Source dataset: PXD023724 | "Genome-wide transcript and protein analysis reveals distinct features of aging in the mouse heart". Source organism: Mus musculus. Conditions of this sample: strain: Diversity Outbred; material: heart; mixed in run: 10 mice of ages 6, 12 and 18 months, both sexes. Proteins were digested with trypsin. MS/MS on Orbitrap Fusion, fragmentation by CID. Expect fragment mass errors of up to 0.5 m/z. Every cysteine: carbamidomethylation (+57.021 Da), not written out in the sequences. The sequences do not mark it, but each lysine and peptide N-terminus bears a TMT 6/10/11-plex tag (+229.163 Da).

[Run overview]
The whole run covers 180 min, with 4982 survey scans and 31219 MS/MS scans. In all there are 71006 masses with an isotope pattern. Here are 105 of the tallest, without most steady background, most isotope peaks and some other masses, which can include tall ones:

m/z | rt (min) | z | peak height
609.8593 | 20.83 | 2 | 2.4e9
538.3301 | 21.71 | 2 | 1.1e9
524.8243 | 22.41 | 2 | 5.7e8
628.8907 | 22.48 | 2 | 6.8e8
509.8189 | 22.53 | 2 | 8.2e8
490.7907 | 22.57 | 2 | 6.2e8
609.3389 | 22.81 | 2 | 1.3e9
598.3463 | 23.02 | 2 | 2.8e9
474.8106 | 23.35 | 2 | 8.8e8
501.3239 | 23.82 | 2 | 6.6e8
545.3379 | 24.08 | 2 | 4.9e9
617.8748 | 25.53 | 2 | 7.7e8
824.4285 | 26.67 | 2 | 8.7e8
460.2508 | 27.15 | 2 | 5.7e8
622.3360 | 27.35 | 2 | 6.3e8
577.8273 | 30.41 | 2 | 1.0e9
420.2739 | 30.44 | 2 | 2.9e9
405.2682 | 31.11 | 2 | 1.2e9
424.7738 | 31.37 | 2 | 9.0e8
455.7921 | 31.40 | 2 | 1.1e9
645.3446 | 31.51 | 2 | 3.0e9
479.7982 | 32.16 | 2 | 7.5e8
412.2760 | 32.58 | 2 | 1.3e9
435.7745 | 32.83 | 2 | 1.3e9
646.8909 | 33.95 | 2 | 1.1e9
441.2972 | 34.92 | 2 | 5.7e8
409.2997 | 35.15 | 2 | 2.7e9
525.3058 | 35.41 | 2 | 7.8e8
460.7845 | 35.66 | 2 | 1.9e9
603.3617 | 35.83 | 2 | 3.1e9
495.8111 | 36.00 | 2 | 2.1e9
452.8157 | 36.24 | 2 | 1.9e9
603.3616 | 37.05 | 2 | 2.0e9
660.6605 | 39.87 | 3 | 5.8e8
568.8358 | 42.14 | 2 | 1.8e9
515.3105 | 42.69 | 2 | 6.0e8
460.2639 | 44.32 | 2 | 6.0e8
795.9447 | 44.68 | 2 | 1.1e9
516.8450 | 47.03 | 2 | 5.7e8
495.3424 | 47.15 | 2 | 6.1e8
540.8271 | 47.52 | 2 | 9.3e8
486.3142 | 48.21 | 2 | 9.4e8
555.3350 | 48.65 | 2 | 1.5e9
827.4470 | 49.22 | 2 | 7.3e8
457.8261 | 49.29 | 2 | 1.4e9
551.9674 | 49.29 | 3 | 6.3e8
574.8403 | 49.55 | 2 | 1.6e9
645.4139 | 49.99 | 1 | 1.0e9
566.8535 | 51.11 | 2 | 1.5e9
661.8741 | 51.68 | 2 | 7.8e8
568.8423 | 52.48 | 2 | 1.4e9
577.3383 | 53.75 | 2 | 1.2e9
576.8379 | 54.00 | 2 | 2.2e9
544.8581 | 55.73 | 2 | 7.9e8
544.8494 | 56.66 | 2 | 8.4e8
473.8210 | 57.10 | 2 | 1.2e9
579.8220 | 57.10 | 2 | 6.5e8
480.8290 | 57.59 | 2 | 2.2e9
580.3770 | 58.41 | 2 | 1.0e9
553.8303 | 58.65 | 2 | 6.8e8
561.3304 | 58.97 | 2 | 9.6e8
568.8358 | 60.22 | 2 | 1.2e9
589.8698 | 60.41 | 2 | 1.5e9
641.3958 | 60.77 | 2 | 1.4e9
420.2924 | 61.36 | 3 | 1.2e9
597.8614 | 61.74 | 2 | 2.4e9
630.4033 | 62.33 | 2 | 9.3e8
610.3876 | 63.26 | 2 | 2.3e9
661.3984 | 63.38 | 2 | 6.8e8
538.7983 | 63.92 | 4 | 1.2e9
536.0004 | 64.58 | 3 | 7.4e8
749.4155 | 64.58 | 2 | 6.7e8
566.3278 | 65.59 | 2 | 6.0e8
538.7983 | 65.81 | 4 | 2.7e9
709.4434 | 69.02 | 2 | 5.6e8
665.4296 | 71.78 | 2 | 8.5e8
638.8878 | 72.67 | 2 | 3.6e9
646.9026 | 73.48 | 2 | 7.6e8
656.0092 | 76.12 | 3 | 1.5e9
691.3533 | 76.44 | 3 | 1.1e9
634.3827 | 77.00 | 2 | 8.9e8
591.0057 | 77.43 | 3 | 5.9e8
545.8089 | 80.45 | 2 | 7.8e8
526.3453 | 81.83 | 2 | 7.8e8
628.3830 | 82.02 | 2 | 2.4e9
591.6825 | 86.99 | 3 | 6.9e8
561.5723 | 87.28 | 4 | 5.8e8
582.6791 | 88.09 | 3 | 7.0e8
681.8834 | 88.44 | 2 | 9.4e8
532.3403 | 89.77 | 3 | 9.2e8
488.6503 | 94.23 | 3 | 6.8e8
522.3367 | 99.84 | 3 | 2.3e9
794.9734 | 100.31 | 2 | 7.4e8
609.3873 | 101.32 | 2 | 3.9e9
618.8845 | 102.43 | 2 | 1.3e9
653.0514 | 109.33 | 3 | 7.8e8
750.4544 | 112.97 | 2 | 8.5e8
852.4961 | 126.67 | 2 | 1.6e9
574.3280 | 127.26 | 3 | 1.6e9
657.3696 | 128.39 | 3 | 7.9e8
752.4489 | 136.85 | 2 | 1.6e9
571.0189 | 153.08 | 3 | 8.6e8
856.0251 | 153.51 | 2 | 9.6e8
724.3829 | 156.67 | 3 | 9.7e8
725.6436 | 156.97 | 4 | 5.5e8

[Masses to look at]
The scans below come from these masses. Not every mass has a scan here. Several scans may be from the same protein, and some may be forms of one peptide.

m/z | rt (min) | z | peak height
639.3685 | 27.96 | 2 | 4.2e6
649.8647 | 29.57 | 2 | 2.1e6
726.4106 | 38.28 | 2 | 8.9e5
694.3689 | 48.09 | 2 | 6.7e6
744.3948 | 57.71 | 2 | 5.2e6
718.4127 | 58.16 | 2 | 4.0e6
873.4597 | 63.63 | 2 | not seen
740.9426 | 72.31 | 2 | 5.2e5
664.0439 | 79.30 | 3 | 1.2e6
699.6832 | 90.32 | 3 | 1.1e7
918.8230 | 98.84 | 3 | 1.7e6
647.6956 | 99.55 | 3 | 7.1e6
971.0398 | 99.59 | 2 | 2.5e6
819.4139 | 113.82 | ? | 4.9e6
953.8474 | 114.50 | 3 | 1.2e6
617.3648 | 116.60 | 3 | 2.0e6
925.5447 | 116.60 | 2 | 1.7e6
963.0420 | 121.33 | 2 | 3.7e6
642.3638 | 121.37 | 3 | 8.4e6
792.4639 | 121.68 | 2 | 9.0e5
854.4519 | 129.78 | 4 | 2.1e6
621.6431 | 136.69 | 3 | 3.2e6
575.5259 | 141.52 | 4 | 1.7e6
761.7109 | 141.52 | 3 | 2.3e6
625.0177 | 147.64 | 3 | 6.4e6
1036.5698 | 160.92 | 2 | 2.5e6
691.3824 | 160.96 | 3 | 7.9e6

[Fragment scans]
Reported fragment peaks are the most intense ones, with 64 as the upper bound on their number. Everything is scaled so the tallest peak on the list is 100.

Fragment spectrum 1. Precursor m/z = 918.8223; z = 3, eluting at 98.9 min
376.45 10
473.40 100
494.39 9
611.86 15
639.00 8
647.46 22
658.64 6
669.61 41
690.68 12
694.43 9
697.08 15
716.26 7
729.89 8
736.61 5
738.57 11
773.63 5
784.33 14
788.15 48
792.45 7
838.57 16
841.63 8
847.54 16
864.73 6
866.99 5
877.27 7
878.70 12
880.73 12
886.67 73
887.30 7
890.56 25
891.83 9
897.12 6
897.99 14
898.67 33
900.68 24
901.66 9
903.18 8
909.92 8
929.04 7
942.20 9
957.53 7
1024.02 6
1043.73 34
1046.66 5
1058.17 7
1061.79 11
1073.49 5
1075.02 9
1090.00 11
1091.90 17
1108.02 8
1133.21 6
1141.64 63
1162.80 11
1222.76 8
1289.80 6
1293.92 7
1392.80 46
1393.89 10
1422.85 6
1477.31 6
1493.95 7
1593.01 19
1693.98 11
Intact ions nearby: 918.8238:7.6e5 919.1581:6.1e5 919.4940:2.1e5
Ion assignments: 376.45 = y1 | 473.40 = y2 | 669.61 = y4 | 841.63 = y6 | 898.67 = y7 | 1061.79 = y8 | 1162.80 = y9 | 494.39 = b2 | 792.45 = b5 | 1222.76 = b9 | 1293.92 = b10 | 1392.80 = b11 | 697.08 = b11²⁺ | 1493.95 = b12 | 1593.01 = b13 | 1693.98 = b14 | 847.54 = b14²⁺ | 929.04 = b15²⁺ | 957.53 = b16²⁺ | 1043.73 = b18²⁺ | 1141.64 = b20²⁺ | 738.57 = b12-H2O²⁺ | 788.15 = b13-H2O²⁺ | 838.57 = b14-H2O²⁺ | 647.46 = b10²⁺ or b4-NH3 | 880.73 = y15-H2O²⁺ or y7-H2O | 1091.90 = b8 or b19²⁺ | 1393.89 = b11 isotope
Candidates, best first: {"YTAVQQGNMAVTVTYGGDPVPK": "99%"}
From: Filamin-C (Flnc, Q8VHX6)

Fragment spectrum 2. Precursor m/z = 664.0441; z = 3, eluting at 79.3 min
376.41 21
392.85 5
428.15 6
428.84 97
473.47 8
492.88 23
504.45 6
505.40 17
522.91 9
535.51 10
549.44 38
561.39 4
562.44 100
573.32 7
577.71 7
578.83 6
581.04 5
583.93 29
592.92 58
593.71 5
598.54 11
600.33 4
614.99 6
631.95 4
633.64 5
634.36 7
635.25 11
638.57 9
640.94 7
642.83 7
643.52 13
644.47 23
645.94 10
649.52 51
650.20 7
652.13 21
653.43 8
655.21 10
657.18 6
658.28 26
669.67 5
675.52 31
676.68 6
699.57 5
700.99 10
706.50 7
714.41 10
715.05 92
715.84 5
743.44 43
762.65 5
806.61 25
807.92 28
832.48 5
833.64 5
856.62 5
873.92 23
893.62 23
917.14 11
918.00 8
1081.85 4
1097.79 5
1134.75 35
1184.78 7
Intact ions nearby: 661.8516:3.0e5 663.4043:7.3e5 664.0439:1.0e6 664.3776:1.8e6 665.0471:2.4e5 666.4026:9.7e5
Ion assignments: 376.41 = y1 | 505.40 = y2 | 562.44 = y3 | 675.52 = y4 | 806.61 = y5 | 893.62 = y6 | 1134.75 = y8 | 856.62 = b6 | 428.84 = b6²⁺ | 492.88 = b7²⁺ | 1097.79 = b8 | 549.44 = b8²⁺ | 1184.78 = b9 | 592.92 = b9²⁺ | 715.05 = b11²⁺ | 743.44 = b12²⁺ | 807.92 = b13²⁺ | 652.13 = y10-H2O²⁺ | 583.93 = b9-H2O²⁺ | 649.52 = b10-H2O²⁺ | 676.68 = y4 isotope
Candidates, best first: {"RGLNADQLSMLGEK": "99%"}
From: Signal transducer and activator of transcription 1 (Stat1, P42225)

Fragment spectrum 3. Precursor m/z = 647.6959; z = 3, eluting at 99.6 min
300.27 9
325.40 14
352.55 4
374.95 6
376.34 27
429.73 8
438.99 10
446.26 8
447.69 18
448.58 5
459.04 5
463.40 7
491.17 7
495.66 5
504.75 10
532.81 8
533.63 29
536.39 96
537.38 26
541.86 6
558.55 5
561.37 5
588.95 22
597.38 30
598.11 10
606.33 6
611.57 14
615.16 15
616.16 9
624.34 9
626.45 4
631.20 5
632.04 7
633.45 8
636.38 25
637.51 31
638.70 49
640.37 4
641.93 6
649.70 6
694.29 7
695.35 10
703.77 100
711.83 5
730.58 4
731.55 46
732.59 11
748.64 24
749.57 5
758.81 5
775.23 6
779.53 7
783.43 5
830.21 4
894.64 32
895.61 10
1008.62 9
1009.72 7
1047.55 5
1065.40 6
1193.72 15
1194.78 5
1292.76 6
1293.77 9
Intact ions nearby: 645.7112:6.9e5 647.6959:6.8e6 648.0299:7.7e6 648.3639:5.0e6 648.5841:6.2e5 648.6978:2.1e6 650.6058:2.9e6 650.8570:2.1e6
Ion assignments: 376.34 = y1 | 536.39 = y2 | 325.40 = y3²⁺ | 748.64 = y4 | 374.95 = y4²⁺ | 561.37 = b3 | 731.55 = b5 | 894.64 = b6 | 447.69 = b6²⁺ | 1008.62 = b7 | 504.75 = b7²⁺ | 533.63 = b8²⁺ | 1193.72 = b9 | 597.38 = b9²⁺ | 1292.76 = b10 | 703.77 = b11²⁺ | 783.43 = b12²⁺ | 730.58 = y4-H2O | 438.99 = y5²⁺ or b6-H2O²⁺ | 537.38 = y2 isotope | 732.59 = b5 isotope | 749.57 = y4 isotope | 895.61 = b6 isotope | 1009.72 = b7 isotope | 1194.78 = b9 isotope
Candidates, best first: {"ALM[Oxidation]GLYNGQVLCK": "99%"}
From: Trifunctional enzyme subunit alpha, mitochondrial (Hadha, Q8BMS1)

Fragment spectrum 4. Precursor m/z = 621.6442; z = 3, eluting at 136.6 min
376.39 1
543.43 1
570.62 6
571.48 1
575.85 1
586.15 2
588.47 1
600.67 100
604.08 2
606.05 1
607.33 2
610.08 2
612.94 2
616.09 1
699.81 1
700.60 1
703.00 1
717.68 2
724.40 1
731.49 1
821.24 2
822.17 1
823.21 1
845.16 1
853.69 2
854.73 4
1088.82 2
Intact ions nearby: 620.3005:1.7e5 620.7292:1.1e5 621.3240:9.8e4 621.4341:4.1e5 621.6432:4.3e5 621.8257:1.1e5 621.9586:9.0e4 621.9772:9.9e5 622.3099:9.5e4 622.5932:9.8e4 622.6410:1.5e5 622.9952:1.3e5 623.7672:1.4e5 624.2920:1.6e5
Ion assignments: 570.62 = b9²⁺
Candidates, best first: {"MVGVPAAFDM[Oxidation]MLTGR and a sodium ion in place of a proton (+21.982 Da), position not fixed by the fragments": "20%", "MVGVPAAFDMM[Oxidation]LTGR plus a sodium ion in place of a proton (+21.982 Da), site not determined": "20%"}
Too few site-determining ions to place the modification firmly.
From: Trifunctional enzyme subunit alpha, mitochondrial (Hadha, Q8BMS1), if the peptide is right

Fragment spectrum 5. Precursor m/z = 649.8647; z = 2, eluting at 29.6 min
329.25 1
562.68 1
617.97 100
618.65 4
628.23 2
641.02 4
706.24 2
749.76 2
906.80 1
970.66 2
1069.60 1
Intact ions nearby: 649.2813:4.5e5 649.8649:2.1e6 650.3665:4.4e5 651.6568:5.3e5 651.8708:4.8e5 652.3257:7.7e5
Ion assignments: 970.66 = y6 | 329.25 = b1 | 641.02 = prec-H2O²⁺
Candidates, best first: {"VSMM[Oxidation]QTK": "30%", "VSM[Oxidation]MQTK": "30%"}
Too few site-determining ions to place the modification firmly.
From: Heparin cofactor 2 (Serpind1, P49182), if the peptide is right

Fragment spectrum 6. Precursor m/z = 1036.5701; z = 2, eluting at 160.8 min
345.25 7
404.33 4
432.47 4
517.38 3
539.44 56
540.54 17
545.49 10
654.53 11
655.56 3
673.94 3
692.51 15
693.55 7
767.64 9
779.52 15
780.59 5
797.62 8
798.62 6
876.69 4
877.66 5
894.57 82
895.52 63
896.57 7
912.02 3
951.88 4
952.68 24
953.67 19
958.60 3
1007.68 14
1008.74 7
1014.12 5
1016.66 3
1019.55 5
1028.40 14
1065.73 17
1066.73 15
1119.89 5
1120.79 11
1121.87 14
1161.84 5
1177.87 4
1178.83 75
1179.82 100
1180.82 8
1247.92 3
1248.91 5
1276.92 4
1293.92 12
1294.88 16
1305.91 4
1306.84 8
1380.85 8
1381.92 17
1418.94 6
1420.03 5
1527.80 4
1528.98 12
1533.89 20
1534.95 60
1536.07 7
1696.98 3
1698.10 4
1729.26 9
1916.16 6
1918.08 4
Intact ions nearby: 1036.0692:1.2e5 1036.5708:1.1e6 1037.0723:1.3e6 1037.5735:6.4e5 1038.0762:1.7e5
Ion assignments: 539.44 = y2 | 654.53 = y3 | 767.64 = y4 | 952.68 = y6 | 1065.73 = y7 | 1178.83 = y8 | 1293.92 = y9 | 1380.85 = y10 | 1527.80 = y11 | 345.25 = b1 | 432.47 = b2 | 545.49 = b3 | 692.51 = b4 | 779.52 = b5 | 894.57 = b6 | 1007.68 = b7 | 1120.79 = b8 | 1177.87 = b9 | 1305.91 = b10 | 1418.94 = b11 | 1533.89 = b12 | 1696.98 = b13 | 1161.84 = y8-NH3 | 1276.92 = y9-NH3 | 876.69 = b6-H2O | 404.33 = a2 | 517.38 = a3 | 540.54 = y2 isotope | 655.56 = y3 isotope | 693.55 = b4 isotope | 780.59 = b5 isotope | 1008.74 = b7 isotope | 1420.03 = b11 isotope | 1698.10 = b13 isotope
Candidates, best first: {"DSIFSN[Deamidated]LIGQLDYK": "99%"}
From: Trifunctional enzyme subunit alpha, mitochondrial (Hadha, Q8BMS1)

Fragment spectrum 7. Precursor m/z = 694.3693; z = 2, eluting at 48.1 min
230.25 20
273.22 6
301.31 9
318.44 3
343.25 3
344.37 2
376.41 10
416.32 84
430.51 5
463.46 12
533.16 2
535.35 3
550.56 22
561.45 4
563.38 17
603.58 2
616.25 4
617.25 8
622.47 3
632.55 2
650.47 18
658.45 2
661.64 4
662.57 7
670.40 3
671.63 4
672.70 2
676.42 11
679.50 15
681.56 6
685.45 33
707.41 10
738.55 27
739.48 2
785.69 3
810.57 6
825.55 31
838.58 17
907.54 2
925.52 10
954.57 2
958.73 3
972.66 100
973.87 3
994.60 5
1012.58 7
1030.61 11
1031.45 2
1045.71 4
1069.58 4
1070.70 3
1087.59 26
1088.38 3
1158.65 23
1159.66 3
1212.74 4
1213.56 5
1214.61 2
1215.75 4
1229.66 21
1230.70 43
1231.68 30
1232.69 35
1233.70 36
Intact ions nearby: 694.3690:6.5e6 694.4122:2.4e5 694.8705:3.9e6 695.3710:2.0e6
Ion assignments: 376.41 = y1 | 463.46 = y2 | 550.56 = y3 | 681.56 = y4 | 738.55 = y5 | 825.55 = y6 | 972.66 = y7 | 1087.59 = y8 | 301.31 = b1 | 416.32 = b2 | 563.38 = b3 | 650.47 = b4 | 707.41 = b5 | 838.58 = b6 | 925.52 = b7 | 1012.58 = b8 | 954.57 = y7-H2O | 1069.58 = y8-H2O | 632.55 = b4-H2O | 907.54 = b7-H2O | 994.60 = b8-H2O | 622.47 = a4 | 679.50 = a5 | 810.57 = a6 | 685.45 = prec-H2O²⁺ | 739.48 = y5 isotope
Candidates, best first: {"ADFSGMSSK": "99%"}
From: Serpin B6 (Serpinb6, Q60854)

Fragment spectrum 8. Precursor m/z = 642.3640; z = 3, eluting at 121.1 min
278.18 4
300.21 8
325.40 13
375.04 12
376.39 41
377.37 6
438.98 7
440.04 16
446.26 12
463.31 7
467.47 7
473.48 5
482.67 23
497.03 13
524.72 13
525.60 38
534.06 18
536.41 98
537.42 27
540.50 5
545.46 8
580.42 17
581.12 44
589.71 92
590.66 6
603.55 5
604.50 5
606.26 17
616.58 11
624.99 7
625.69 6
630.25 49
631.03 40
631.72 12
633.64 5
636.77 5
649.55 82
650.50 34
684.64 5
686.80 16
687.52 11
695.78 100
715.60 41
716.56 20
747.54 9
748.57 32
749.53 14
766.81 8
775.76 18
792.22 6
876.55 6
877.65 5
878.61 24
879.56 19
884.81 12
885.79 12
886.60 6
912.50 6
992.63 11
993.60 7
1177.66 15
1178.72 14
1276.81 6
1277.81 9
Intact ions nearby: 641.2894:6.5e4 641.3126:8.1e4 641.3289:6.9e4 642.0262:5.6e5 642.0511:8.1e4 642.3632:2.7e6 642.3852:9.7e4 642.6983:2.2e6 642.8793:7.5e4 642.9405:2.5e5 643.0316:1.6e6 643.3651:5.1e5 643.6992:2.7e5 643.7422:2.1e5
Against scan 3, this peptide measures about 16.00 Da lighter. Recurring here: scan 3's y1, y2, y3²⁺, y4 and y4²⁺. Moved by the same mass, divided by the ion's charge: that scan's b3 to 545.46, b5 to 715.60, b6 to 878.61, b6²⁺ to 440.04, b7 to 992.63.
Ion assignments: 376.39 = y1 | 536.41 = y2 | 649.55 = y3 | 325.40 = y3²⁺ | 748.57 = y4 | 375.04 = y4²⁺ | 876.55 = y5 | 438.98 = y5²⁺ | 467.47 = y6²⁺ | 524.72 = y7²⁺ | 606.26 = y8²⁺ | 545.46 = b3 | 715.60 = b5 | 878.61 = b6 | 440.04 = b6²⁺ | 992.63 = b7 | 497.03 = b7²⁺ | 525.60 = b8²⁺ | 1177.66 = b9 | 589.71 = b9²⁺ | 1276.81 = b10 | 695.78 = b11²⁺ | 775.76 = b12²⁺ | 580.42 = b9-H2O²⁺ | 630.25 = b10-H2O²⁺ | 687.52 = a5 | 636.77 = prec-H2O³⁺ | 377.37 = y1 isotope | 537.42 = y2 isotope | 650.50 = y3 isotope | 716.56 = b5 isotope | 749.53 = y4 isotope | 993.60 = b7 isotope | 1178.72 = b9 isotope
Candidates, best first: {"ALMGLYNGQVLCK": "99%"}
From: Trifunctional enzyme subunit alpha, mitochondrial (Hadha, Q8BMS1)

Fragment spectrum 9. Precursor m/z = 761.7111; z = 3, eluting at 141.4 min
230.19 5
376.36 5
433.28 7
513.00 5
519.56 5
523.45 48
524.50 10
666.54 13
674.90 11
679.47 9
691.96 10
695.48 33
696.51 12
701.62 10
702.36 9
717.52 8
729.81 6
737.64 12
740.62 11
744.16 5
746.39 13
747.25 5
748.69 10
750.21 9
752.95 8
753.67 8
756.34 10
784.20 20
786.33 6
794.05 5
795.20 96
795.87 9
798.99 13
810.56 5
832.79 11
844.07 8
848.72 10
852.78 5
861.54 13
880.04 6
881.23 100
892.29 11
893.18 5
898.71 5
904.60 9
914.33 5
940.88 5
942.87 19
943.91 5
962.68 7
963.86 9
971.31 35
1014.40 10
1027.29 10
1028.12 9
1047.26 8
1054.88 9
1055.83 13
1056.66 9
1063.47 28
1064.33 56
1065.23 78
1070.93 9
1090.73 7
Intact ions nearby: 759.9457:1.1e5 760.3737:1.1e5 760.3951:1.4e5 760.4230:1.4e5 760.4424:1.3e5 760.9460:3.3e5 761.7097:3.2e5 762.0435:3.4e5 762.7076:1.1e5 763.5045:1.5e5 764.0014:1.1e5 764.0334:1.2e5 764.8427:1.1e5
Ion assignments: 376.36 = y1 | 523.45 = y2 | 695.48 = y4 | 691.96 = y10²⁺ | 748.69 = y11²⁺ | 784.20 = y12²⁺ | 848.72 = y13²⁺ | 914.33 = y14²⁺ | 971.31 = y15²⁺ | 717.52 = b4 | 795.20 = b12²⁺ | 881.23 = b14²⁺ | 524.50 = y2 isotope | 696.51 = y4 isotope
Candidates, best first: {"LNMEAINYMAADGDFK plus a sodium ion in place of a proton (+21.982 Da), site not determined": "90%"}
From: Galectin-1 (Lgals1, P16045)

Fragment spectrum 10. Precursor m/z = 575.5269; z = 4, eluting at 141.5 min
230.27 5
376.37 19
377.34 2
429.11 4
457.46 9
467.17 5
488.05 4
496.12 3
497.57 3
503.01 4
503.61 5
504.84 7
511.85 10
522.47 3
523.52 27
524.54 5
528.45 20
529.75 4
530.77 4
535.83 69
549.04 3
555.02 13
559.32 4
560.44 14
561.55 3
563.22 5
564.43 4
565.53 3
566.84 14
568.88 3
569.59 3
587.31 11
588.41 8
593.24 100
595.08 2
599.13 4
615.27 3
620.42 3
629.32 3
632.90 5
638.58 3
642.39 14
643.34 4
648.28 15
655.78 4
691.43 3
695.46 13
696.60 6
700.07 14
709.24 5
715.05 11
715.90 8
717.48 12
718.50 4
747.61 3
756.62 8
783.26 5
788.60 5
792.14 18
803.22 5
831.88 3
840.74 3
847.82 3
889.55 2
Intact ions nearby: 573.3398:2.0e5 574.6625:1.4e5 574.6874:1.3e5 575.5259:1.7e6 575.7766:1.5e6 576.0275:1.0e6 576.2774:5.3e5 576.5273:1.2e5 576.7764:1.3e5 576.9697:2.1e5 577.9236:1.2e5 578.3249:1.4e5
Against scan 9, this peptide measures about 15.97 Da heavier. Recurring here: that scan's b4, y1, y2 and y4. Shifted by that mass, divided by the ion's charge: that scan's y10²⁺ to 700.07, y11²⁺ to 756.62, y12²⁺ to 792.14.
Ion assignments: 376.37 = y1 | 523.52 = y2 | 638.58 = y3 | 695.46 = y4 | 700.07 = y10²⁺ | 756.62 = y11²⁺ | 792.14 = y12²⁺ | 457.46 = b2 | 717.48 = b4 | 788.60 = b5 | 620.42 = y3-H2O | 560.44 = a3 | 377.34 = y1 isotope | 524.54 = y2 isotope | 696.60 = y4 isotope | 718.50 = b4 isotope
Candidates, best first: {"LNMEAINYMAADGDFK with a calcium ion in place of two protons (+37.947 Da); the site is not settled": "90%"}
From: Galectin-1 (Lgals1, P16045)

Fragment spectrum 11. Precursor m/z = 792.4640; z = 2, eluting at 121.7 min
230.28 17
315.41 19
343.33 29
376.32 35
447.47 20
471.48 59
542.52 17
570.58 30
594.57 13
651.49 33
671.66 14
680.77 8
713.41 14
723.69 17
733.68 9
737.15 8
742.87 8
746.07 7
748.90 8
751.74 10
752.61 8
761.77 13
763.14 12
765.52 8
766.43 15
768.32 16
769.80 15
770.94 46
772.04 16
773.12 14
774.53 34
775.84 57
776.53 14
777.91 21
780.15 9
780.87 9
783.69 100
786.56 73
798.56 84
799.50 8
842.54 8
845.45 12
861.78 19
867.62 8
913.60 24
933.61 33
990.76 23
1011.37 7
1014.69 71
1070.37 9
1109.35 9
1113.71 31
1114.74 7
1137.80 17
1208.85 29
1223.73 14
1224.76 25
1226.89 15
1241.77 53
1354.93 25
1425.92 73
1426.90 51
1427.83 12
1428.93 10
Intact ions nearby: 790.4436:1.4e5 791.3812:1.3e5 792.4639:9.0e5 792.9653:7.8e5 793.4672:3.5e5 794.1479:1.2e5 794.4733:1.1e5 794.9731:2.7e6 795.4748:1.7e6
Ion assignments: 376.32 = y1 | 447.47 = y2 | 594.57 = y3 | 651.49 = y4 | 798.56 = y5 | 913.60 = y6 | 1014.69 = y7 | 1113.71 = y8 | 1241.77 = y9 | 343.33 = b1 | 471.48 = b2 | 570.58 = b3 | 671.66 = b4 | 786.56 = b5 | 933.61 = b6 | 990.76 = b7 | 1137.80 = b8 | 1208.85 = b9 | 1223.73 = y9-H2O | 1224.76 = y9-NH3 | 315.41 = a1 | 542.52 = a3 | 783.69 = prec-H2O²⁺ | 799.50 = y5 isotope | 1114.74 = y8 isotope
Candidates, best first: {"IQVTDFGFAK": "99%"}
From: cAMP-dependent protein kinase catalytic subunit alpha (Prkaca, P05132) (or a close relative)

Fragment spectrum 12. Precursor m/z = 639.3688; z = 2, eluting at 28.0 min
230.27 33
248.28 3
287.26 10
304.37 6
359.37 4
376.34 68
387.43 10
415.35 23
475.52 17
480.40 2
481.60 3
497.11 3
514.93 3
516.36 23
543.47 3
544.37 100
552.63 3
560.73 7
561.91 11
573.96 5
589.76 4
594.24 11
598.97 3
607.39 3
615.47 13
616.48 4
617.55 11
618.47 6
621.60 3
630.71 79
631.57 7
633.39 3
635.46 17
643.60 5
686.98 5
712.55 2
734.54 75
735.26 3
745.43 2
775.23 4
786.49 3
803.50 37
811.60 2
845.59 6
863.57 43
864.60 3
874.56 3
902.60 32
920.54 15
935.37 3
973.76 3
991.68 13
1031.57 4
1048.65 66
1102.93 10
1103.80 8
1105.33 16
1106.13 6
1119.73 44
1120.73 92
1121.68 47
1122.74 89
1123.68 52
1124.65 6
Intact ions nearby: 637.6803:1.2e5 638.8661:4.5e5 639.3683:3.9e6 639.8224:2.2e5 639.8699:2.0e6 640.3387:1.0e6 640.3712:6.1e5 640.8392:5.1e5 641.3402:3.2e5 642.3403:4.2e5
Ion assignments: 376.34 = y1 | 475.52 = y2 | 635.46 = y3 | 734.54 = y4 | 863.57 = y5 | 991.68 = y6 | 287.26 = b1 | 415.35 = b2 | 544.37 = b3 | 643.60 = b4 | 803.50 = b5 | 902.60 = b6 | 359.37 = y1-NH3 | 617.55 = y3-H2O | 845.59 = y5-H2O | 786.49 = b5-NH3 | 387.43 = a2 | 516.36 = a3 | 615.47 = a4 | 874.56 = a6 | 630.71 = prec-H2O²⁺ | 864.60 = y5 isotope
Candidates, best first: {"GQEVCVK": "99%"}
From: Eukaryotic translation initiation factor 5B (Eif5b, Q05D44)

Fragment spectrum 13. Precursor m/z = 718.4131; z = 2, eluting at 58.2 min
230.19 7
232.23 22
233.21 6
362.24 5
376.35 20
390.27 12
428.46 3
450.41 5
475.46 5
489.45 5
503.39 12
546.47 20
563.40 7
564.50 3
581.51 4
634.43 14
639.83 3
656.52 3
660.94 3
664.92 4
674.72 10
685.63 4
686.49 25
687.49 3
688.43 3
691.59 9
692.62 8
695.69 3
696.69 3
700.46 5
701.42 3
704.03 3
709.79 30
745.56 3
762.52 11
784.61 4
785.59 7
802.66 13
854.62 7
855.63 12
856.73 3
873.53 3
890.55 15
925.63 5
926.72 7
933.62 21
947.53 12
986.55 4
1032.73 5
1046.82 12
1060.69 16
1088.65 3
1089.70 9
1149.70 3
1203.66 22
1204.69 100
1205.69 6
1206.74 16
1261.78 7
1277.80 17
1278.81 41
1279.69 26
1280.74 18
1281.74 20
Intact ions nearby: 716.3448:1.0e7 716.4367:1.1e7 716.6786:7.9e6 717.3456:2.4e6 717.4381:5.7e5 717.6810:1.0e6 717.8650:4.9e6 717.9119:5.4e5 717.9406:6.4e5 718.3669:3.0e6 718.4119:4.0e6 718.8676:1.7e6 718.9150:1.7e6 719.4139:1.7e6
Ion assignments: 376.35 = y1 | 489.45 = y2 | 546.47 = y3 | 674.72 = y4 | 802.66 = y5 | 933.62 = y6 | 1046.82 = y7 | 390.27 = b1 | 503.39 = b2 | 634.43 = b3 | 762.52 = b4 | 890.55 = b5 | 947.53 = b6 | 1060.69 = b7 | 656.52 = y4-H2O | 784.61 = y5-H2O | 785.59 = y5-NH3 | 745.56 = b4-NH3 | 873.53 = b5-NH3 | 362.24 = a1 | 475.46 = a2 | 1032.73 = a7 | 709.79 = prec-H2O²⁺
Candidates, best first: {"CLMQQGIK": "99%"}
From: Fermitin family homolog 3 (Fermt3, Q8K1B8)

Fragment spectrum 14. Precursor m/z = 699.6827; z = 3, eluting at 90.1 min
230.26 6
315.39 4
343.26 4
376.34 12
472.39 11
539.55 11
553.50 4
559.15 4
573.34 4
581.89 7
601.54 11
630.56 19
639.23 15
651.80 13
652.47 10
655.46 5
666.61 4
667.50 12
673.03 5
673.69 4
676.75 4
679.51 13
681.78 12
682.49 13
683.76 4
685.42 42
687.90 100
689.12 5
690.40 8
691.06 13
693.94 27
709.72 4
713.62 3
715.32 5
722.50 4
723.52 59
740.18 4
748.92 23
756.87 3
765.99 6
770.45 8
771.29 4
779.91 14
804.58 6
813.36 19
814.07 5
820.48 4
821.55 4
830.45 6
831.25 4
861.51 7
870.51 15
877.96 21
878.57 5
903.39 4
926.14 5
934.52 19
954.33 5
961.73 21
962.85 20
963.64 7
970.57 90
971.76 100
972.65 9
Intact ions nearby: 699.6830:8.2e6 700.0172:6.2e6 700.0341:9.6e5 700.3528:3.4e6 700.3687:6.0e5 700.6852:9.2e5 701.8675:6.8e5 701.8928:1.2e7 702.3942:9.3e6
Ion assignments: 376.34 = y1 | 539.55 = y2 | 652.47 = y3 | 723.52 = y4 | 748.92 = y10²⁺ | 813.36 = y11²⁺ | 877.96 = y12²⁺ | 343.26 = b1 | 472.39 = b2 | 715.32 = b4 | 878.57 = b5 | 687.90 = b9²⁺ | 779.91 = b11²⁺ | 315.39 = a1 | 573.34 = a3 | 601.54 = b3 or y8-H2O²⁺ | 693.94 = prec-H2O³⁺
Candidates, best first: {"LEENYNMNDALYK and a sodium ion in place of a proton (+21.982 Da), position not fixed by the fragments": "90%"}
From: Serpin B6 (Serpinb6, Q60854)

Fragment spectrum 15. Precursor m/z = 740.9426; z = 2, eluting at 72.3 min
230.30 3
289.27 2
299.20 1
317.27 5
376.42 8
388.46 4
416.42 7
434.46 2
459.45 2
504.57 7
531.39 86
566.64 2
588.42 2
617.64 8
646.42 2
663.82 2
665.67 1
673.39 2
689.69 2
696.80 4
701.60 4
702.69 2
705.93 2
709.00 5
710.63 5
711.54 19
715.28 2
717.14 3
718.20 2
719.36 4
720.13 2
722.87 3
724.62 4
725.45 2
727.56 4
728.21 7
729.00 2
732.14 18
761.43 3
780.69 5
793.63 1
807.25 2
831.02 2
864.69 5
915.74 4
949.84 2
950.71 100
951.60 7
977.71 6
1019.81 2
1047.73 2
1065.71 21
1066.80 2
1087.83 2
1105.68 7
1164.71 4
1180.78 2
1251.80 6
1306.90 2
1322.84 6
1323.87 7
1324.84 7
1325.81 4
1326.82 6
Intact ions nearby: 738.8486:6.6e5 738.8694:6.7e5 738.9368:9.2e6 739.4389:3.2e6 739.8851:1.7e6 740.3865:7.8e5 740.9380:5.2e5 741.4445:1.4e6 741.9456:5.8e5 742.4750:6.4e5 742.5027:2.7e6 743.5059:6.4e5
Ion assignments: 376.42 = y1 | 504.57 = y2 | 617.64 = y3 | 780.69 = y4 | 950.71 = y6 | 1065.71 = y7 | 1164.71 = y8 | 317.27 = b1 | 416.42 = b2 | 531.39 = b3 | 701.60 = b5 | 864.69 = b6 | 977.71 = b7 | 1105.68 = b8 | 388.46 = a2 | 732.14 = prec-H2O²⁺ | 702.69 = b5 isotope | 951.60 = y6 isotope | 1066.80 = y7 isotope
Candidates, best first: {"SVN[Deamidated]GLYIQK": "99%"}
From: Heparin cofactor 2 (Serpind1, P49182)

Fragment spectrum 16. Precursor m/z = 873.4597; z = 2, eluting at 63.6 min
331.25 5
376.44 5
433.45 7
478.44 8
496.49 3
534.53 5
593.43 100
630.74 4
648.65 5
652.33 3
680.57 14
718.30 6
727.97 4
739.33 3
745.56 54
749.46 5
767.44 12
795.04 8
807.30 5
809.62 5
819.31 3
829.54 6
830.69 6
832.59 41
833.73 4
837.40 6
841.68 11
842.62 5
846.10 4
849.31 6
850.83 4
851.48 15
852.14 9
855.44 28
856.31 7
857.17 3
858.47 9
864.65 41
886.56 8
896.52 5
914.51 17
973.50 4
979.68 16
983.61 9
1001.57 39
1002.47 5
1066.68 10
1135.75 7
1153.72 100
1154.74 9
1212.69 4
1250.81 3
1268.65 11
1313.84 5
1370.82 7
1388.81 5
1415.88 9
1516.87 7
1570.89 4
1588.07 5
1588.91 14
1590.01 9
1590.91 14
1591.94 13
Ion assignments: 376.44 = y1 | 433.45 = y2 | 534.53 = y3 | 745.56 = y5 | 832.59 = y6 | 979.68 = y7 | 1066.68 = y8 | 1153.72 = y9 | 1268.65 = y10 | 1415.88 = y11 | 331.25 = b1 | 478.44 = b2 | 593.43 = b3 | 680.57 = b4 | 767.44 = b5 | 914.51 = b6 | 1001.57 = b7 | 1212.69 = b9 | 1313.84 = b10 | 1370.82 = b11 | 1135.75 = y9-H2O | 1250.81 = y10-H2O | 749.46 = b5-H2O | 896.52 = b6-H2O | 983.61 = b7-H2O | 886.56 = a6 | 973.50 = a7 | 864.65 = prec-H2O²⁺ | 833.73 = y6 isotope | 1002.47 = b7 isotope | 1154.74 = y9 isotope
Candidates, best first: {"TFDSSFSPNTGK": "99%"}
From: Non-selective voltage-gated ion channel VDAC1 (Vdac1, Q60932)

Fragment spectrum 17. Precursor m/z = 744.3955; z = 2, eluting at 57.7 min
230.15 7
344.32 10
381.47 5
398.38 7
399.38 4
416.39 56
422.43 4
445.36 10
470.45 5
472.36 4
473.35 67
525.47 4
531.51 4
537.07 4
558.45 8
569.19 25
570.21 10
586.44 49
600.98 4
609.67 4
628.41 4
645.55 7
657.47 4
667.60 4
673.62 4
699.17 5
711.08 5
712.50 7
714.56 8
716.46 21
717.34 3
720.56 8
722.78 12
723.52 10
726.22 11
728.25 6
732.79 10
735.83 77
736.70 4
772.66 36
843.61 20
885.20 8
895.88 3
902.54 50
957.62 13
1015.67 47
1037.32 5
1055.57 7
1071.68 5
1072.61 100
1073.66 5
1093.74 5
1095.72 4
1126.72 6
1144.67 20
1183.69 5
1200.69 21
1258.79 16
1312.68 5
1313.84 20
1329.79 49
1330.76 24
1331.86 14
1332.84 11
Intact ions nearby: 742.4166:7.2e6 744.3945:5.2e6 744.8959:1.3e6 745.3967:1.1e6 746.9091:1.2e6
Ion assignments: 416.39 = y3 | 531.51 = y4 | 645.55 = y5 | 716.46 = y6 | 902.54 = y7 | 1015.67 = y8 | 1144.67 = y9 | 344.32 = b1 | 473.35 = b2 | 586.44 = b3 | 772.66 = b4 | 843.61 = b5 | 957.62 = b6 | 1072.61 = b7 | 1200.69 = b8 | 1313.84 = b9 | 398.38 = y3-H2O | 628.41 = y5-NH3 | 1126.72 = y9-H2O | 1055.57 = b7-NH3 | 1183.69 = b8-NH3 | 445.36 = a2 | 558.45 = a3 | 735.83 = prec-H2O²⁺ | 717.34 = y6 isotope | 1073.66 = b7 isotope
Candidates, best first: {"NEIWANDQIR": "99%"}
From: Trifunctional enzyme subunit alpha, mitochondrial (Hadha, Q8BMS1)

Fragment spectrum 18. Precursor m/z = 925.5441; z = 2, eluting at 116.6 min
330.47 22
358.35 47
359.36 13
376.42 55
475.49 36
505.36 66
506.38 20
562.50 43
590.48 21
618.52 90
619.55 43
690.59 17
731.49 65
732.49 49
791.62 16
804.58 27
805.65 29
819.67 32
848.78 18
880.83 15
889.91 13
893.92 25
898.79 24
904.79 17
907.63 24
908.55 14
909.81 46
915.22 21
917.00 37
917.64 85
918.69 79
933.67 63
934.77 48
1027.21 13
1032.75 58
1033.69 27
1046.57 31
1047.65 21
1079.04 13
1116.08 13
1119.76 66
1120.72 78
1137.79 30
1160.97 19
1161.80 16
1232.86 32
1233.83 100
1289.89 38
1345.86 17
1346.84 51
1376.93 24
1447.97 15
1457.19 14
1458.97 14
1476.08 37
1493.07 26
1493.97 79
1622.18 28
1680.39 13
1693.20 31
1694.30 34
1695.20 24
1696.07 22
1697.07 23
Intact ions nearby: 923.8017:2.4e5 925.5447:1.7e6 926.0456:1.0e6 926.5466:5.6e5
Ion assignments: 376.42 = y1 | 475.49 = y2 | 562.50 = y3 | 690.59 = y4 | 804.58 = y5 | 917.64 = y6 | 1032.75 = y7 | 1119.76 = y8 | 1232.86 = y9 | 1345.86 = y10 | 1493.07 = y11 | 358.35 = b1 | 505.36 = b2 | 618.52 = b3 | 731.49 = b4 | 933.67 = b6 | 330.47 = a1 | 590.48 = a3 | 917.00 = prec-H2O²⁺ | 506.38 = b2 isotope | 619.55 = b3 isotope | 934.77 = b6 isotope | 1033.69 = y7 isotope
Candidates, best first: {"QFLLSDINQSVK": "99%"}
From: Phenylalanine--tRNA ligase, mitochondrial (Fars2, Q99M01)

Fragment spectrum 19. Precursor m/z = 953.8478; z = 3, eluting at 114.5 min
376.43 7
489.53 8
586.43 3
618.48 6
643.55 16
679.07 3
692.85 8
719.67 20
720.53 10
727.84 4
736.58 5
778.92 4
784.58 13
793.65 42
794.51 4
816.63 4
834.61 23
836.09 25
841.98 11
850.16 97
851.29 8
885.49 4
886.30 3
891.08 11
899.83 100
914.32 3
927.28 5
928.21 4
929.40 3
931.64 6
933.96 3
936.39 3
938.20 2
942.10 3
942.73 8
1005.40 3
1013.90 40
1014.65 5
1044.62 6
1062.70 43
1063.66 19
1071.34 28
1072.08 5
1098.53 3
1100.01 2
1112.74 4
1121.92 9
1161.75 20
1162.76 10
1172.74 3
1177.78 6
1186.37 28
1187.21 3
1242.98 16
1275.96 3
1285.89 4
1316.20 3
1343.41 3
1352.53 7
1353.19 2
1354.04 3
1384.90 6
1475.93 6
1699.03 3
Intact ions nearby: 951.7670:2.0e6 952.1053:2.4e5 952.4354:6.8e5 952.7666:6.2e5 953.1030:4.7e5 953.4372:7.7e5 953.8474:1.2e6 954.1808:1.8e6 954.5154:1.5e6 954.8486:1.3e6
Ion assignments: 376.43 = y1 | 489.53 = y2 | 618.48 = y3 | 719.67 = y4 | 834.61 = y5 | 1062.70 = y7 | 1161.75 = y8 | 1475.93 = y11 | 586.43 = b7²⁺ | 1285.89 = b8 | 1384.90 = b9 | 736.58 = b10²⁺ | 793.65 = b11²⁺ | 1699.03 = b12 | 850.16 = b12²⁺ | 899.83 = b13²⁺ | 1013.90 = b15²⁺ | 1071.34 = b16²⁺ | 1121.92 = b17²⁺ | 1186.37 = b18²⁺ | 1242.98 = b19²⁺ | 816.63 = y5-H2O | 931.64 = y6-H2O | 1044.62 = y7-H2O | 836.09 = y13-H2O²⁺ | 784.58 = b11-H2O²⁺ | 1112.74 = b17-H2O²⁺ | 643.55 = a3 or b8²⁺ | 720.53 = y4 isotope | 1063.66 = y7 isotope | 1162.76 = y8 isotope
Candidates, best first: {"WRVENQENVSNLVIDDTELK": "99%"}
From: Adenylyl cyclase-associated protein 1 (Cap1, P40124)

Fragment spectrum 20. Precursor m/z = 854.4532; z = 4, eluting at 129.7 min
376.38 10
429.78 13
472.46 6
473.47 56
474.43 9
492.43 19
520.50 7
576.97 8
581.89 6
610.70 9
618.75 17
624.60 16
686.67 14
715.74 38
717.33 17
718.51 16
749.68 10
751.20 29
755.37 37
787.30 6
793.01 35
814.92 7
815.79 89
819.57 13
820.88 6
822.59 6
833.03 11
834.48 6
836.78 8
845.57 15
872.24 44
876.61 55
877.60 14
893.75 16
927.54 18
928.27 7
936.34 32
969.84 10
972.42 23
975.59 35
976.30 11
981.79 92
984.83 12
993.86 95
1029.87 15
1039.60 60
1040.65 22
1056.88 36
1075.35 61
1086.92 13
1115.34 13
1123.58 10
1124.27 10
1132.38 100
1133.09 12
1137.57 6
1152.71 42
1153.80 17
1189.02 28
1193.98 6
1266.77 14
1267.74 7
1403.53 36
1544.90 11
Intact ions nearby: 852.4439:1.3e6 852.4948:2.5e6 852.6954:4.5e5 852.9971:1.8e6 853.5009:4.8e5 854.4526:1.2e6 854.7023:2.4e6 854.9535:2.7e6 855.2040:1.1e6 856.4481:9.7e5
Ion assignments: nothing assigned
Candidates, best first: no confident match

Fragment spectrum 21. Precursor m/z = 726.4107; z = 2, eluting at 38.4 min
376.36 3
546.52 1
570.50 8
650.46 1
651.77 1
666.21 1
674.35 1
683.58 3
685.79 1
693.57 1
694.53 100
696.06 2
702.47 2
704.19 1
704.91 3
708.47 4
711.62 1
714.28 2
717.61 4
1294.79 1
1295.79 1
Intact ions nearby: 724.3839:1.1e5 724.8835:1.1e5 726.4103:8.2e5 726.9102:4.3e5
Ion assignments: 376.36 = y1 | 546.52 = y3 | 717.61 = prec-H2O²⁺
Candidates, best first: {"CLM[Oxidation]QQGIK": "90%"}
From: Fermitin family homolog 3 (Fermt3, Q8K1B8)

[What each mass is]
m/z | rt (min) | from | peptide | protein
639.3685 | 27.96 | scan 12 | GQEVCVK | Eif5b
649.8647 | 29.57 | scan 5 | VSMM[Oxidation]QTK (only a guess) | Serpind1, if the peptide is right
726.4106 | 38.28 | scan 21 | CLM[Oxidation]QQGIK | Fermt3
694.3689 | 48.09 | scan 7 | ADFSGMSSK | Serpinb6
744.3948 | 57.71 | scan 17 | NEIWANDQIR | Hadha
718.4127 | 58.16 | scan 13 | CLMQQGIK | Fermt3
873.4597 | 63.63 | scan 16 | TFDSSFSPNTGK | Vdac1
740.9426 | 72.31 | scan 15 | SVN[Deamidated]GLYIQK | Serpind1
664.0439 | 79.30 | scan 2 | RGLNADQLSMLGEK | Stat1
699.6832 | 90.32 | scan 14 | LEENYNMNDALYK, carrying a sodium ion in place of a proton (+21.982 Da) at an undetermined site | Serpinb6
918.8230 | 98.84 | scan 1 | YTAVQQGNMAVTVTYGGDPVPK | Flnc
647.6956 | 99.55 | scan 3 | ALM[Oxidation]GLYNGQVLCK | Hadha
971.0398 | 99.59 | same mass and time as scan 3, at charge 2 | ALM[Oxidation]GLYNGQVLCK | Hadha
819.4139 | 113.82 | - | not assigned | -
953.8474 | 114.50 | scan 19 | WRVENQENVSNLVIDDTELK | Cap1
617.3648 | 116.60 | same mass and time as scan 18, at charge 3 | QFLLSDINQSVK | Fars2
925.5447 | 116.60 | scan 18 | QFLLSDINQSVK | Fars2
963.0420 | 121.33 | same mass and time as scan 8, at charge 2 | ALMGLYNGQVLCK | Hadha
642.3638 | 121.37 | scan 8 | ALMGLYNGQVLCK | Hadha
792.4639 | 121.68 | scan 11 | IQVTDFGFAK | Prkaca (or a close relative)
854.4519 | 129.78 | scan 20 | not assigned | -
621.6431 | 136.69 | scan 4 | MVGVPAAFDM[Oxidation]MLTGR and a sodium ion in place of a proton (+21.982 Da), position not fixed by the fragments (only a guess) | Hadha, if the peptide is right
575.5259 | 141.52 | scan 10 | LNMEAINYMAADGDFK + a calcium ion in place of two protons (+37.947 Da) (site open) | Lgals1
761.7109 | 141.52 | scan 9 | LNMEAINYMAADGDFK plus a sodium ion in place of a proton (+21.982 Da), site not determined | Lgals1
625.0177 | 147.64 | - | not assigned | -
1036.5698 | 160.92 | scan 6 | DSIFSN[Deamidated]LIGQLDYK | Hadha
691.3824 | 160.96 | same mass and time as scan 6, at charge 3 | DSIFSN[Deamidated]LIGQLDYK | Hadha

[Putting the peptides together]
- Scans 3, 6, 8 and 17: 3 peptides of Trifunctional enzyme subunit alpha, mitochondrial (Hadha, Q8BMS1). These scans cover residues 77-86, 338-350 and 423-436 of its 763 residues. Scan 4 may belong here too.
- Scans 7 and 14: 2 peptides of Serpin B6 (Serpinb6, Q60854). These scans cover residues 278-290 and 301-309 of its 378 residues.